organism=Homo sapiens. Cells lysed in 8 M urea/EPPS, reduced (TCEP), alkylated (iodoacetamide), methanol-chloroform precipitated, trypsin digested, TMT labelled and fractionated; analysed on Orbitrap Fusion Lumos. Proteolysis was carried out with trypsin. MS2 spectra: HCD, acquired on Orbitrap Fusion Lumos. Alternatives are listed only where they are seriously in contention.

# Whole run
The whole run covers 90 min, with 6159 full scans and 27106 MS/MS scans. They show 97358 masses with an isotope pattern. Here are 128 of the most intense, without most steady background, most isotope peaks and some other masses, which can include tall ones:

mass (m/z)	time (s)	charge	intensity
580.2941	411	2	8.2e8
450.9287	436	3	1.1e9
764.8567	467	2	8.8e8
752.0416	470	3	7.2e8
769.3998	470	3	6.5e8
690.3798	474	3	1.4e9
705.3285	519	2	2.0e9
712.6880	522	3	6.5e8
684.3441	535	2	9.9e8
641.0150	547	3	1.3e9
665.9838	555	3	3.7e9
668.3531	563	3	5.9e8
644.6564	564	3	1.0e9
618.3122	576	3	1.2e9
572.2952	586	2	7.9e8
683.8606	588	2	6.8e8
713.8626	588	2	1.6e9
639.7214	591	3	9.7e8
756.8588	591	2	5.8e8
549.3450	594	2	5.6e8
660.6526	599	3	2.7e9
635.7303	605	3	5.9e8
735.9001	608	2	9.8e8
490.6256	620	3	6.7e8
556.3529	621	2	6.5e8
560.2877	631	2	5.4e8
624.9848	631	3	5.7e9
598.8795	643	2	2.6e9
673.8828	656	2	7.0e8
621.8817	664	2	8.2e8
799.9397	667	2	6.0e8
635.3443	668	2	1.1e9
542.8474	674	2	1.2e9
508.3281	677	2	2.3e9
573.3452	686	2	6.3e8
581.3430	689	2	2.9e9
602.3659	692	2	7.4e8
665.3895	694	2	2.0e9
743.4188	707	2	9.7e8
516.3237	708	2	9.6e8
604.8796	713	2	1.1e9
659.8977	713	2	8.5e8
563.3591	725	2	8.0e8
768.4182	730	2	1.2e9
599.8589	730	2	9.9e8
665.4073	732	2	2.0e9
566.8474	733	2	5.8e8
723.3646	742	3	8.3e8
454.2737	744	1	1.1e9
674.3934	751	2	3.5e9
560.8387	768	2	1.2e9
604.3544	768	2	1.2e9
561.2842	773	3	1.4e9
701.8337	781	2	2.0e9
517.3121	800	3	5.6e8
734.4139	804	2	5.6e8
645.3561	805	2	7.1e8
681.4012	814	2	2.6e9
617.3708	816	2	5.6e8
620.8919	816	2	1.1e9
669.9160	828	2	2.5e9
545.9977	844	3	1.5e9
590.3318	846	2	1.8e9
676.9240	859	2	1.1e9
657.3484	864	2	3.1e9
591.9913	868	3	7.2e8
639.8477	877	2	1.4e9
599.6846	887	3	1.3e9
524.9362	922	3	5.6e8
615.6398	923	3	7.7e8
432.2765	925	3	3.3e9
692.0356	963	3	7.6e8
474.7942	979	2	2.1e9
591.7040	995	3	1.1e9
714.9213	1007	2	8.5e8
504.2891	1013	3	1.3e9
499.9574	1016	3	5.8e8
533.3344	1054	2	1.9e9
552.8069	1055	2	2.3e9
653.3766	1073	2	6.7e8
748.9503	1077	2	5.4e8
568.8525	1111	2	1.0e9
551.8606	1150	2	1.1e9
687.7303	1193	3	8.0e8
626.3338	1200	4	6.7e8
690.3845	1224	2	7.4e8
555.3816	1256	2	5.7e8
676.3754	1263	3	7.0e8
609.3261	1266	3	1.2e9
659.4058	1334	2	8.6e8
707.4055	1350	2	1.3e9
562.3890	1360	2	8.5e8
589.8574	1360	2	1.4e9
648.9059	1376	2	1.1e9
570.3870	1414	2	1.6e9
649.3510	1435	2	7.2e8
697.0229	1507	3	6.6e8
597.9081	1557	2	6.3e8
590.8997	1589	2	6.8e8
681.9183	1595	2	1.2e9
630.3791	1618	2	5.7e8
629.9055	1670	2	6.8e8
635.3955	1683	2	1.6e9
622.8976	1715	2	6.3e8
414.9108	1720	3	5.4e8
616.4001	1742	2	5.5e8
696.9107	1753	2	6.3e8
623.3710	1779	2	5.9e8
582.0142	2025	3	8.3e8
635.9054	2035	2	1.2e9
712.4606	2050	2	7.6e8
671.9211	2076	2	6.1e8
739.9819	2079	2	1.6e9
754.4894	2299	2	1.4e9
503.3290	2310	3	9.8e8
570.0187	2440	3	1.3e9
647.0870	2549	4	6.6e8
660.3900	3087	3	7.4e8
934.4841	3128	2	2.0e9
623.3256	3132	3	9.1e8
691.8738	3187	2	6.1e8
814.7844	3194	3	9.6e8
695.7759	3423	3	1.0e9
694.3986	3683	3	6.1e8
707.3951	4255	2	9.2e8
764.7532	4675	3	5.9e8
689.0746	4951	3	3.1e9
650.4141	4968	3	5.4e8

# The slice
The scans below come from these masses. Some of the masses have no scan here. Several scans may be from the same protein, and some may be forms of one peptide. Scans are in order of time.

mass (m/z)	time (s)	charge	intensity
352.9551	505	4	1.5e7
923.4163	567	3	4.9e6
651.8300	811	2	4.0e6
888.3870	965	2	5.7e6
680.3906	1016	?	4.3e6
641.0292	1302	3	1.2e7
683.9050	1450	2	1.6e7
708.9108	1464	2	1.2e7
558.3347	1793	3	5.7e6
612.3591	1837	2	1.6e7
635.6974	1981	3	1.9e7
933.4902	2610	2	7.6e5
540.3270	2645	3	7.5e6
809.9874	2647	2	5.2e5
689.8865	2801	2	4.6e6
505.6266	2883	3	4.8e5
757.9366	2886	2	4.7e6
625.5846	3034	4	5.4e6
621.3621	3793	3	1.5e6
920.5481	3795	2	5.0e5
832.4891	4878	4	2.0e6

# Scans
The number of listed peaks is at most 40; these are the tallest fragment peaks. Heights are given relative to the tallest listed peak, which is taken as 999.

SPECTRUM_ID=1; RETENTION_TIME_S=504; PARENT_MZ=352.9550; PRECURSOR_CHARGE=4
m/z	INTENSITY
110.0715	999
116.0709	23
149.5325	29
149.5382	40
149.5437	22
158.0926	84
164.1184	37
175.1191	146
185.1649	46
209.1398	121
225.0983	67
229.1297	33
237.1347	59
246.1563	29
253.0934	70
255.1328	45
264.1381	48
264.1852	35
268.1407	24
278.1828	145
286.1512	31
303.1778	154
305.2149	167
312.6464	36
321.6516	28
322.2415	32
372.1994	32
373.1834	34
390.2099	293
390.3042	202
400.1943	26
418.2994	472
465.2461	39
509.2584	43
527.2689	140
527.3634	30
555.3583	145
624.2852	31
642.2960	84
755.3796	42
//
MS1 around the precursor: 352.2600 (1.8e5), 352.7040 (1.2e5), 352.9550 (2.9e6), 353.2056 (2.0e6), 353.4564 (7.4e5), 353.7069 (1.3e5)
Best match: (tmtpro)-IHVIDHSGAR
Probability correct: 99%
Alternatives: none
From: Tubulin-folding cofactor B (TBCB, Q99426)
Fragment annotation: 175.12 y1, 246.16 y2, 303.18 y3, 390.21 y4, 527.27 y5, 264.14 y5(2+), 642.30 y6, 321.65 y6(2+), 755.38 y7, 418.30 b1, 555.36 b2, 278.18 b2(2+), 158.09 y1-NH3, 229.13 y2-NH3, 286.15 y3-NH3, 372.20 y4-H2O, 373.18 y4-NH3, 509.26 y5-H2O, 255.13 y5-H2O(2+), 624.29 y6-H2O, 312.65 y6-H2O(2+), 390.30 a1, 527.36 a2, 209.14 int HV-CO, 225.10 int HS, 237.13 int HV, 253.09 int DH, 465.25 int HVID, 110.07 imm(H), 305.21 whole tag

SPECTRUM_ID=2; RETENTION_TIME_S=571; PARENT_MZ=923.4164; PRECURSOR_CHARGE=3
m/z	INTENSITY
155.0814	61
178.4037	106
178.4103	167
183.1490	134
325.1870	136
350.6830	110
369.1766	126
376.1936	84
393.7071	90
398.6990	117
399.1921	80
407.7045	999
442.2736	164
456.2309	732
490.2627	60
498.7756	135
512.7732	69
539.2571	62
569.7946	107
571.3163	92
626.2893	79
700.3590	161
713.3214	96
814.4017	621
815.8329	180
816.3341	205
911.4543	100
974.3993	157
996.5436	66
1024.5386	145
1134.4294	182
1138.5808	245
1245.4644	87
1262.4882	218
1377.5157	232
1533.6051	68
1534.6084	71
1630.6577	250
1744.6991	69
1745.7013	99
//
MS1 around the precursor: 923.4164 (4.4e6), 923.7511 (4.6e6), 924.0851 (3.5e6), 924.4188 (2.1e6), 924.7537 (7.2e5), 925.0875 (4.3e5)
Best match: none found

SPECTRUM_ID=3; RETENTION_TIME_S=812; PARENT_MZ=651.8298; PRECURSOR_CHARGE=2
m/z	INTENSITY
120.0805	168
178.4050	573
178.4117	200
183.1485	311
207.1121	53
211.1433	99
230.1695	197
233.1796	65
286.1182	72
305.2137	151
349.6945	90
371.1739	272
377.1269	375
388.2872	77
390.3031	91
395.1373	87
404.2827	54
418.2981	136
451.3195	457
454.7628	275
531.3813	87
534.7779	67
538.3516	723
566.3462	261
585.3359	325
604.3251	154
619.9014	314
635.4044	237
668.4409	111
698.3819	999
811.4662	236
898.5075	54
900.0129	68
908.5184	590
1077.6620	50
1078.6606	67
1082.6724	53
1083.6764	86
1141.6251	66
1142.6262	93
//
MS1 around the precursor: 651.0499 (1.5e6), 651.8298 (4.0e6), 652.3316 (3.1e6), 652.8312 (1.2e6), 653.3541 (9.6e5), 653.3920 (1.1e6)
Best match: FSC(cam)PLC(cam)SK(tmtpro)
Probability correct: 99%
Alternatives: none
From: Krueppel-like factor 16 (KLF16, Q9BXK1)
Fragment annotation: 451.32 y1, 538.35 y2, 698.38 y3, 811.47 y4, 908.52 y5, 454.76 y5(2+), 534.78 y6(2+), 395.14 b3, 377.13 b3-H2O, 207.11 a2, 183.15 int PL-CO, 211.14 int PL, 371.17 int C(cam)PL, 120.08 imm(F), 305.21 whole tag

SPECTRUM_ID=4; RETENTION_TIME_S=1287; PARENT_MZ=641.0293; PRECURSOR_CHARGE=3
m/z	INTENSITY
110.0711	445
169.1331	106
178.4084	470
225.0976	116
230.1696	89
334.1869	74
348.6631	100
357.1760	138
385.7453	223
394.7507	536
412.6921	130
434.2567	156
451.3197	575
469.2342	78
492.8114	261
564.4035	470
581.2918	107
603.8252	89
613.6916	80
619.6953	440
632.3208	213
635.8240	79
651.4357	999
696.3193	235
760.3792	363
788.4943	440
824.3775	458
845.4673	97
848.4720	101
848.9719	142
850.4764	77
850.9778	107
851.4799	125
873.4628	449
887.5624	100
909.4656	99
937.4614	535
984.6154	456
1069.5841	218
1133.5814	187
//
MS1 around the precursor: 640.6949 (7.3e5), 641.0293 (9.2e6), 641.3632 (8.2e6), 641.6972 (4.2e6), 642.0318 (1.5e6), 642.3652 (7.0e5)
Best match: (tmtpro)-EM(ox)DQLPVHSIK(tmtpro)
Probability correct: 99%
Alternatives: none
From: General transcription factor 3C polypeptide 4 (GTF3C4, Q9UKN8)
Fragment annotation: 451.32 y1, 564.40 y2, 651.44 y3, 788.49 y4, 394.75 y4(2+), 887.56 y5, 984.62 y6, 492.81 y6(2+), 434.26 b1, 581.29 b2, 696.32 b3, 824.38 b4, 937.46 b5, 1133.58 b7, 635.82 b8(2+), 385.75 y4-H2O(2+), 632.32 b3-CH4SO, 760.38 b4-CH4SO, 873.46 b5-CH4SO, 1069.58 b7-CH4SO, 909.47 a5, 619.70 parent-CH4SO(3+), 225.10 int HS, 334.19 int PVH, 357.18 int DQL, 110.07 imm(H)

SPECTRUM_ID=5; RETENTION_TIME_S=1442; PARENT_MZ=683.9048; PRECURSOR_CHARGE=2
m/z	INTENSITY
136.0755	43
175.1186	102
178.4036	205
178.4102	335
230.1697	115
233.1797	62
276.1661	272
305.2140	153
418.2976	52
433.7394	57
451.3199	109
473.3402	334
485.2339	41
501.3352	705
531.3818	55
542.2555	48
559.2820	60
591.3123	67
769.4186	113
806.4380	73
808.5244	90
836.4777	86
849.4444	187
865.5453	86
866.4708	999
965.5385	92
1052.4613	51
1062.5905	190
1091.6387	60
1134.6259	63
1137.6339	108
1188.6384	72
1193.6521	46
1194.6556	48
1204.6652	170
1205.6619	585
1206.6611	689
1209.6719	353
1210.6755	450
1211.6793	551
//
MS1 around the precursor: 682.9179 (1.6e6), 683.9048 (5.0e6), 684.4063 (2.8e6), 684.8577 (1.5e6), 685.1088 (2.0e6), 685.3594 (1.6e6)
Best match: (tmtpro)-PVPPLGPETR
Probability correct: 99%
Alternatives: none
From: Ral GTPase-activating protein subunit beta (RALGAPB, Q86X10)
Fragment annotation: 175.12 y1, 276.17 y2, 559.28 y5, 769.42 y7, 866.47 y8, 433.74 y8(2+), 965.54 y9, 501.34 b2, 808.52 b5, 865.55 b6, 1091.64 b8, 485.23 y4-NH3, 542.26 y5-NH3, 849.44 y8-NH3, 473.34 a2, 591.31 int PPLGPE, 305.21 whole tag

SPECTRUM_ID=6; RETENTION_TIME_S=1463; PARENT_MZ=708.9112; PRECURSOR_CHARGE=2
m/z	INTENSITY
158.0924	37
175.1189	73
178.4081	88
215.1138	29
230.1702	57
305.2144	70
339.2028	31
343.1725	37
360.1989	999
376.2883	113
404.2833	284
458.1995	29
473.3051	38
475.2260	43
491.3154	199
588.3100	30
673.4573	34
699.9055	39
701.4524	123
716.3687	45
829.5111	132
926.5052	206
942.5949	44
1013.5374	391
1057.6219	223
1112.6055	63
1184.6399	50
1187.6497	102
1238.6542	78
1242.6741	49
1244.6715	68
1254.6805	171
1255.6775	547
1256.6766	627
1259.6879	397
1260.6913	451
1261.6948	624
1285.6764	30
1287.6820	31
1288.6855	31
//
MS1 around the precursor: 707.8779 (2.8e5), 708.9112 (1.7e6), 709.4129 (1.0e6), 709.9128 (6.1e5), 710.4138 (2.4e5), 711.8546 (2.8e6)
Best match: (tmtpro)-VSPIQIDGAGR
Probability correct: 99%
Alternatives: none
From: Torsin-1A-interacting protein 2 (TOR1AIP2, Q8NFQ8)
Fragment annotation: 175.12 y1, 360.20 y4, 475.23 y5, 588.31 y6, 716.37 y7, 926.51 y9, 1013.54 y10, 404.28 b1, 491.32 b2, 701.45 b4, 829.51 b5, 942.59 b6, 1057.62 b7, 158.09 y1-NH3, 215.11 y2-NH3, 343.17 y4-NH3, 458.20 y5-NH3, 473.31 b2-H2O, 376.29 a1, 673.46 a4, 699.91 parent-H2O(2+), 339.20 int PIQ, 305.21 whole tag

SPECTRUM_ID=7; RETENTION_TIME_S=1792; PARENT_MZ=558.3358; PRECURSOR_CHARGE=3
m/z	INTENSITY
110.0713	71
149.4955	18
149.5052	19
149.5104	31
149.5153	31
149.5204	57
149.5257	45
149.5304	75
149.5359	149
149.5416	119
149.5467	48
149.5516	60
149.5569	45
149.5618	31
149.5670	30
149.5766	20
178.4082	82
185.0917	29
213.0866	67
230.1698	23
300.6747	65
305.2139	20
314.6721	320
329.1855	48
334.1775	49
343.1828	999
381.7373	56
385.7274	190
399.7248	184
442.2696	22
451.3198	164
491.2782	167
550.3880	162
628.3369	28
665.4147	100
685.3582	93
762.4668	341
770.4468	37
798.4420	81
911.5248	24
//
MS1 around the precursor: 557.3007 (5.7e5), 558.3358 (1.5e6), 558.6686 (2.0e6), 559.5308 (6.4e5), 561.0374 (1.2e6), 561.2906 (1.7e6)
Best match: (tmtpro)-ADHGLIPDVK(tmtpro)
Probability correct: 99%
Alternatives: none
From: Bifunctional peptidase and arginyl-hydroxylase JMJD5 (KDM8, Q8N371)
Fragment annotation: 451.32 y1, 550.39 y2, 665.41 y3, 762.47 y4, 381.74 y4(2+), 491.28 b2, 628.34 b3, 314.67 b3(2+), 685.36 b4, 343.18 b4(2+), 798.44 b5, 399.72 b5(2+), 911.52 b6, 334.18 b4-H2O(2+), 770.45 a5, 185.09 int PD-CO, 213.09 int PD, 110.07 imm(H), 305.21 whole tag

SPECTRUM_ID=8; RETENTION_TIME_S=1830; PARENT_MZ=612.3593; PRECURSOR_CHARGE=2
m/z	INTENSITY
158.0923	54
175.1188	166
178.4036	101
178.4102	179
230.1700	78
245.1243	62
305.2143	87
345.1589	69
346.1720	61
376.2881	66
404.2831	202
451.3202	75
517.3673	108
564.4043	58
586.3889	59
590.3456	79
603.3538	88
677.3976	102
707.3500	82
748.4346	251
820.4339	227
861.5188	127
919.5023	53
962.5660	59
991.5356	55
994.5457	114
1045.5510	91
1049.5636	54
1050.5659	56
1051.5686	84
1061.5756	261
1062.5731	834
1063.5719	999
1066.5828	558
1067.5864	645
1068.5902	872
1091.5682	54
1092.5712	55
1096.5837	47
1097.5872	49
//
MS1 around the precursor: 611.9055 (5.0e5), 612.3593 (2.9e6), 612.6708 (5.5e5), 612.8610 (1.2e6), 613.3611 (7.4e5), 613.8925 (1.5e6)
Best match: (tmtpro)-VIC(cam)ALTSR
Probability correct: 99%
Alternatives: none
From: Ral GTPase-activating protein subunit beta (RALGAPB, Q86X10)
Fragment annotation: 175.12 y1, 707.35 y6, 820.43 y7, 404.28 b1, 517.37 b2, 677.40 b3, 748.43 b4, 861.52 b5, 962.57 b6, 158.09 y1-NH3, 245.12 y2-NH3, 346.17 y3-NH3, 376.29 a1, 603.35 parent-H2O(2+), 345.16 int IC(cam)A, 305.21 whole tag

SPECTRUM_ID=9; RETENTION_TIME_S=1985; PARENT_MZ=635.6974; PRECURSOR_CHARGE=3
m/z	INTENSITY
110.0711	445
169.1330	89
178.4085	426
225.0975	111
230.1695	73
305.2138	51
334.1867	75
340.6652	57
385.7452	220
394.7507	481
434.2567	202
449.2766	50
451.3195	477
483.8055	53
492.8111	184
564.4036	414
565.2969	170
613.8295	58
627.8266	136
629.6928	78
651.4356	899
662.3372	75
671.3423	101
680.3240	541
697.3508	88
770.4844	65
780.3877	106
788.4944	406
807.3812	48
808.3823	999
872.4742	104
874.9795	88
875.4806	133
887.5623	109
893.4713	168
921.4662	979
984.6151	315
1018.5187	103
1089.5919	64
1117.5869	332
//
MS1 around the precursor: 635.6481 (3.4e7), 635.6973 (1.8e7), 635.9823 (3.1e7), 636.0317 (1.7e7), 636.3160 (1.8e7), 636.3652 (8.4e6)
Against scan 4, this peptide measures about 16.00 Da lighter. Recurring here: that scan's y1, y2, y3, y4, y4(2+), y5, y6 and y6(2+). Shifted by that mass: scan 4's b2 to 565.30, b3 to 680.32, b4 to 808.38, b5 to 921.47, b7 to 1117.59.
Best match: (tmtpro)-EMDQLPVHSIK(tmtpro)
Probability correct: 99%
Alternatives: none
From: General transcription factor 3C polypeptide 4 (GTF3C4, Q9UKN8)
Fragment annotation: 451.32 y1, 564.40 y2, 651.44 y3, 788.49 y4, 394.75 y4(2+), 887.56 y5, 984.62 y6, 492.81 y6(2+), 434.26 b1, 565.30 b2, 680.32 b3, 808.38 b4, 921.47 b5, 1018.52 b6, 1117.59 b7, 627.83 b8(2+), 671.34 b9(2+), 770.48 y4-H2O, 385.75 y4-H2O(2+), 483.81 y6-H2O(2+), 662.34 b9-H2O(2+), 780.39 a4, 893.47 a5, 1089.59 a7, 629.69 parent-H2O(3+), 225.10 int HS, 334.19 int PVH, 110.07 imm(H), 305.21 whole tag

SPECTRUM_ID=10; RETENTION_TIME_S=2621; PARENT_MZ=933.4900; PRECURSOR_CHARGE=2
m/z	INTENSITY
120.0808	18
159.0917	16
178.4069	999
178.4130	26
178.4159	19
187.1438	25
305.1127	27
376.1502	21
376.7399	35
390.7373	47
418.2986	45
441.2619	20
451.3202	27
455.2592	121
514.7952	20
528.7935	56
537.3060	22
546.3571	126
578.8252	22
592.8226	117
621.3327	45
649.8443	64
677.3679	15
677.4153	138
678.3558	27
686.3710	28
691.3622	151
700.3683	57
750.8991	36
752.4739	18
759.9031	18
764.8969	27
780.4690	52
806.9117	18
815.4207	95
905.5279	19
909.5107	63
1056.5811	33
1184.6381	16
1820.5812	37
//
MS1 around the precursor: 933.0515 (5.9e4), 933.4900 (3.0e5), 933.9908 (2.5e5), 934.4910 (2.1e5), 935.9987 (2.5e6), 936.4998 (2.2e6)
Best match: (tmtpro)-LQPHEFQGGTFTIS
Probability correct: 99%
Alternatives: none
From: Dihydrolipoyllysine-residue acetyltransferase component of pyruvate dehydrogenase complex, mitochondrial (DLAT, P10515)
Fragment annotation: 418.30 b1, 546.36 b2, 780.47 b4, 909.51 b5, 1056.58 b6, 1184.64 b7, 592.82 b7(2+), 621.33 b8(2+), 649.84 b9(2+), 700.37 b10(2+), 691.36 b10-H2O(2+), 764.90 b11-H2O(2+), 815.42 b12-H2O(2+), 752.47 a4, 120.08 imm(F)

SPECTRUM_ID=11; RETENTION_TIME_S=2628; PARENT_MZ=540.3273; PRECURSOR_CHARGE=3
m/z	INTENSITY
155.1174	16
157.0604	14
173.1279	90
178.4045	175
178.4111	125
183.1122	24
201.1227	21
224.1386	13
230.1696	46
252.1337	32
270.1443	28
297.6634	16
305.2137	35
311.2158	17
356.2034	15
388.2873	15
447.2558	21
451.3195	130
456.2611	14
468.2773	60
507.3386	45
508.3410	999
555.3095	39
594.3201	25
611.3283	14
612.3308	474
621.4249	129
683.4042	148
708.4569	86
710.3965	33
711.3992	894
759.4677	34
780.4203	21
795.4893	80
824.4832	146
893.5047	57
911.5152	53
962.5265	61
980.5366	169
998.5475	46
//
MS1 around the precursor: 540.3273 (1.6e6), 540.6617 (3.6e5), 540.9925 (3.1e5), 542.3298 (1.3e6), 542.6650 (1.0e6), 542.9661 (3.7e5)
Best match: (tmtpro)-YSGVLSSIGK(tmtpro)
Probability correct: 99%
Alternatives: none
From: Mitochondrial carrier homolog 1 (MTCH1, Q9NZJ7)
Fragment annotation: 451.32 y1, 508.34 y2, 621.42 y3, 311.22 y3(2+), 708.46 y4, 795.49 y5, 468.28 b1, 555.31 b2, 612.33 b3, 711.40 b4, 824.48 b5, 911.52 b6, 998.55 b7, 594.32 b3-H2O, 893.50 b6-H2O, 980.54 b7-H2O, 683.40 a4, 173.13 int LS-CO, 183.11 int LS-H2O, 201.12 int LS, 305.21 whole tag

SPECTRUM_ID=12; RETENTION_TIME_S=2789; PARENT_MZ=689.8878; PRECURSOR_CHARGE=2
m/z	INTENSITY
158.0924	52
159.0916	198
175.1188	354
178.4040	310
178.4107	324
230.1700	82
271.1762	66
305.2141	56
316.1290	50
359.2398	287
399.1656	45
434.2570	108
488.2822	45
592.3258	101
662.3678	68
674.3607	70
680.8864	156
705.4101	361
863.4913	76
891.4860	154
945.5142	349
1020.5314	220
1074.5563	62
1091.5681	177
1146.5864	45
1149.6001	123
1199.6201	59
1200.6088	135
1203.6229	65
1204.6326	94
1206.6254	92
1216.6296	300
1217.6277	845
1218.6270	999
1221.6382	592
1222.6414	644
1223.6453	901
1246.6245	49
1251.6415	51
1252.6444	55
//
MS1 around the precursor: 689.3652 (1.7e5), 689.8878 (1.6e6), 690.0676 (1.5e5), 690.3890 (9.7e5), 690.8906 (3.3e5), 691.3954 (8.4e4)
Best match: (tmtpro)-EGTLWEALR
Probability correct: 99%
Alternatives: none
From: Bifunctional peptidase and arginyl-hydroxylase JMJD5 (KDM8, Q8N371)
Fragment annotation: 175.12 y1, 359.24 y3, 488.28 y4, 674.36 y5, 945.51 y8, 434.26 b1, 592.33 b3, 705.41 b4, 891.49 b5, 1020.53 b6, 1091.57 b7, 158.09 y1-NH3, 271.18 y2-NH3, 863.49 a5, 680.89 parent-H2O(2+), 159.09 imm(W), 305.21 whole tag

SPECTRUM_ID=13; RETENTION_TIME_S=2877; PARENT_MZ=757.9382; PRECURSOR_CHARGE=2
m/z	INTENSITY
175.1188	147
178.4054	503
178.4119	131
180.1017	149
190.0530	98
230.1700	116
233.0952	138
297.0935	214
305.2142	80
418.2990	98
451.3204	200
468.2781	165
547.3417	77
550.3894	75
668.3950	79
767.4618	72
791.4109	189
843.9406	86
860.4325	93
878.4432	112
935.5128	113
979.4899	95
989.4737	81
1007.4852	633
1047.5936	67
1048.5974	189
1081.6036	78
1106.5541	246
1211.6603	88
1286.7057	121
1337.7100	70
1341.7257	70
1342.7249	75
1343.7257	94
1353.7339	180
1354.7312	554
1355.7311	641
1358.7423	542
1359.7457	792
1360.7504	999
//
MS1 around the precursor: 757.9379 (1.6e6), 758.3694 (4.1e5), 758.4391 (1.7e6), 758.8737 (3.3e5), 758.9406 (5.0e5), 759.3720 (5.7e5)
Best match: (tmtpro)-YLSVQGQLFR
Probability correct: 90%
Alternatives: none
From: Mitochondrial carrier homolog 1 (MTCH1, Q9NZJ7)
Fragment annotation: 175.12 y1, 1047.59 y9, 468.28 b1, 668.40 b3, 767.46 b4, 935.51 b6-NH3, 305.21 whole tag

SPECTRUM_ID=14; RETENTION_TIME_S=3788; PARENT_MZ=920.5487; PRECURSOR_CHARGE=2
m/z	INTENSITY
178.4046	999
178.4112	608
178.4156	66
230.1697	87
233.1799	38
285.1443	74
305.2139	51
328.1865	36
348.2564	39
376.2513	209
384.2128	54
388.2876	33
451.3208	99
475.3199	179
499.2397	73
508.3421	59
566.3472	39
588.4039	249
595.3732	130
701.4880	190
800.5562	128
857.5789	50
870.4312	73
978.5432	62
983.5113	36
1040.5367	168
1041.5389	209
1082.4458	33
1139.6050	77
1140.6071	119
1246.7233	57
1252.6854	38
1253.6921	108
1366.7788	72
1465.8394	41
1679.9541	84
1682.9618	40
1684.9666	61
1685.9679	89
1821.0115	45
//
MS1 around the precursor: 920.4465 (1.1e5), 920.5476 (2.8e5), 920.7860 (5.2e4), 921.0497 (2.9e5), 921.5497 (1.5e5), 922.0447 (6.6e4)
Best match: (tmtpro)-AVLLVGLC(cam)DSGK(tmtpro)
Probability correct: 99%
Alternatives: none
From: Signal recognition particle receptor subunit beta (SRPRB, Q9Y5M8)
Fragment annotation: 451.32 y1, 508.34 y2, 595.37 y3, 870.43 y5, 983.51 y6, 1040.54 y7, 1139.61 y8, 1252.69 y9, 376.25 b1, 475.32 b2, 588.40 b3, 701.49 b4, 800.56 b5, 857.58 b6, 348.26 a1, 305.21 whole tag, 1041.54 y7 M+1

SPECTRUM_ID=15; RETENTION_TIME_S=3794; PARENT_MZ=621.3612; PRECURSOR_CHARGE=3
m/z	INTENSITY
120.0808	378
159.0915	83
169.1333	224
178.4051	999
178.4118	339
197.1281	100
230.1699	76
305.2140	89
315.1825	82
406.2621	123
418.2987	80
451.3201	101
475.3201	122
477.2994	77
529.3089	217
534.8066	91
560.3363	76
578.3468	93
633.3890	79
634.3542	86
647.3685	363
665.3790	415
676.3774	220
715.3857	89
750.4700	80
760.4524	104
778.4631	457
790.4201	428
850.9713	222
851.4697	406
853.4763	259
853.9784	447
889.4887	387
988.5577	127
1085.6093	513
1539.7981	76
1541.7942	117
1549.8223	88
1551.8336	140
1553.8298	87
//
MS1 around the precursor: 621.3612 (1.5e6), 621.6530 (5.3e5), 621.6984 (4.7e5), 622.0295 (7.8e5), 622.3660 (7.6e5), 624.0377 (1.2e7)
Best match: no peptide assigned

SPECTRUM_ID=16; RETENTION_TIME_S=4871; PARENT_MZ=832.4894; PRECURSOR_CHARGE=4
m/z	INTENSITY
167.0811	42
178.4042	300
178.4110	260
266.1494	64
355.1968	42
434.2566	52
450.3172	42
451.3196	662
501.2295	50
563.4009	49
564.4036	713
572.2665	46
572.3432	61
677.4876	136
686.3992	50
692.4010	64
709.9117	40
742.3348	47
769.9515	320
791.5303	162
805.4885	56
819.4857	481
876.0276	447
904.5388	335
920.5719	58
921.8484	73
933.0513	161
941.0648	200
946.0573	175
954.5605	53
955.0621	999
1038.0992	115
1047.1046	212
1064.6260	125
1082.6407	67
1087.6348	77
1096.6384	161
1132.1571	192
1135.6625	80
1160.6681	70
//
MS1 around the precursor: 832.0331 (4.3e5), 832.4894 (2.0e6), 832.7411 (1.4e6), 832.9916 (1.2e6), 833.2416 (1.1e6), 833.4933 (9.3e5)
Best match: (tmtpro)-EVANAVVRPLGQVLGTPSVAGSENLLK(tmtpro)
Probability correct: 99%
Alternatives: none
From: Ral GTPase-activating protein subunit beta (RALGAPB, Q86X10)
Fragment annotation: 451.32 y1, 564.40 y2, 677.49 y3, 791.53 y4, 920.57 y5, 1064.63 y7, 1135.66 y8, 709.91 y11(2+), 434.26 b1, 572.34 b8(2+), 769.95 b12(2+), 819.49 b13(2+), 876.03 b14(2+), 904.54 b15(2+), 955.06 b16(2+), 1047.10 b18(2+), 1096.64 b19(2+), 1132.16 b20(2+), 1160.67 b21(2+), 946.06 b16-H2O(2+), 1038.10 b18-H2O(2+), 1087.63 b19-H2O(2+), 355.20 int PSVA

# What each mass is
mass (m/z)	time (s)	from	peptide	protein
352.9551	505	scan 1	(tmtpro)-IHVIDHSGAR	TBCB
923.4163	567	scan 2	unlabelled	-
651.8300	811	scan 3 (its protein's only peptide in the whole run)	FSC(cam)PLC(cam)SK(tmtpro)	KLF16 (rests on one peptide)
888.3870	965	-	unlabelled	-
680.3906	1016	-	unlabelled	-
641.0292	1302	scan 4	(tmtpro)-EM(ox)DQLPVHSIK(tmtpro)	GTF3C4
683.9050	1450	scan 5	(tmtpro)-PVPPLGPETR	RALGAPB
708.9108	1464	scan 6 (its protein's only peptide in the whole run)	(tmtpro)-VSPIQIDGAGR	TOR1AIP2 (rests on one peptide)
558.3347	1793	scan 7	(tmtpro)-ADHGLIPDVK(tmtpro)	KDM8
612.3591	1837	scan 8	(tmtpro)-VIC(cam)ALTSR	RALGAPB
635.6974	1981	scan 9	(tmtpro)-EMDQLPVHSIK(tmtpro)	GTF3C4
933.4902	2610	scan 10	(tmtpro)-LQPHEFQGGTFTIS	DLAT
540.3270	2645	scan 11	(tmtpro)-YSGVLSSIGK(tmtpro)	MTCH1
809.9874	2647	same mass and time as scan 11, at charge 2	(tmtpro)-YSGVLSSIGK(tmtpro)	MTCH1
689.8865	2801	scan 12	(tmtpro)-EGTLWEALR	KDM8
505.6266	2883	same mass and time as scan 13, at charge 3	(tmtpro)-YLSVQGQLFR	MTCH1
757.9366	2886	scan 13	(tmtpro)-YLSVQGQLFR	MTCH1
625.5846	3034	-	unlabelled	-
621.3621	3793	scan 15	unlabelled	-
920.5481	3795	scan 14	(tmtpro)-AVLLVGLC(cam)DSGK(tmtpro)	SRPRB
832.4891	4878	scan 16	(tmtpro)-EVANAVVRPLGQVLGTPSVAGSENLLK(tmtpro)	RALGAPB

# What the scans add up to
- Scans 5, 8 and 16: 3 peptides of Ral GTPase-activating protein subunit beta (RALGAPB, Q86X10). These scans cover residues 32-58, 240-247 and 1333-1342 of its 1494 residues.
- Scans 7 and 12: 2 peptides of Bifunctional peptidase and arginyl-hydroxylase JMJD5 (KDM8, Q8N371). These scans cover residues 15-23 and 170-179 of its 416 residues.
- Scans 11 and 13: 2 peptides of Mitochondrial carrier homolog 1 (MTCH1, Q9NZJ7). These scans cover residues 233-242 and 362-371 of its 389 residues.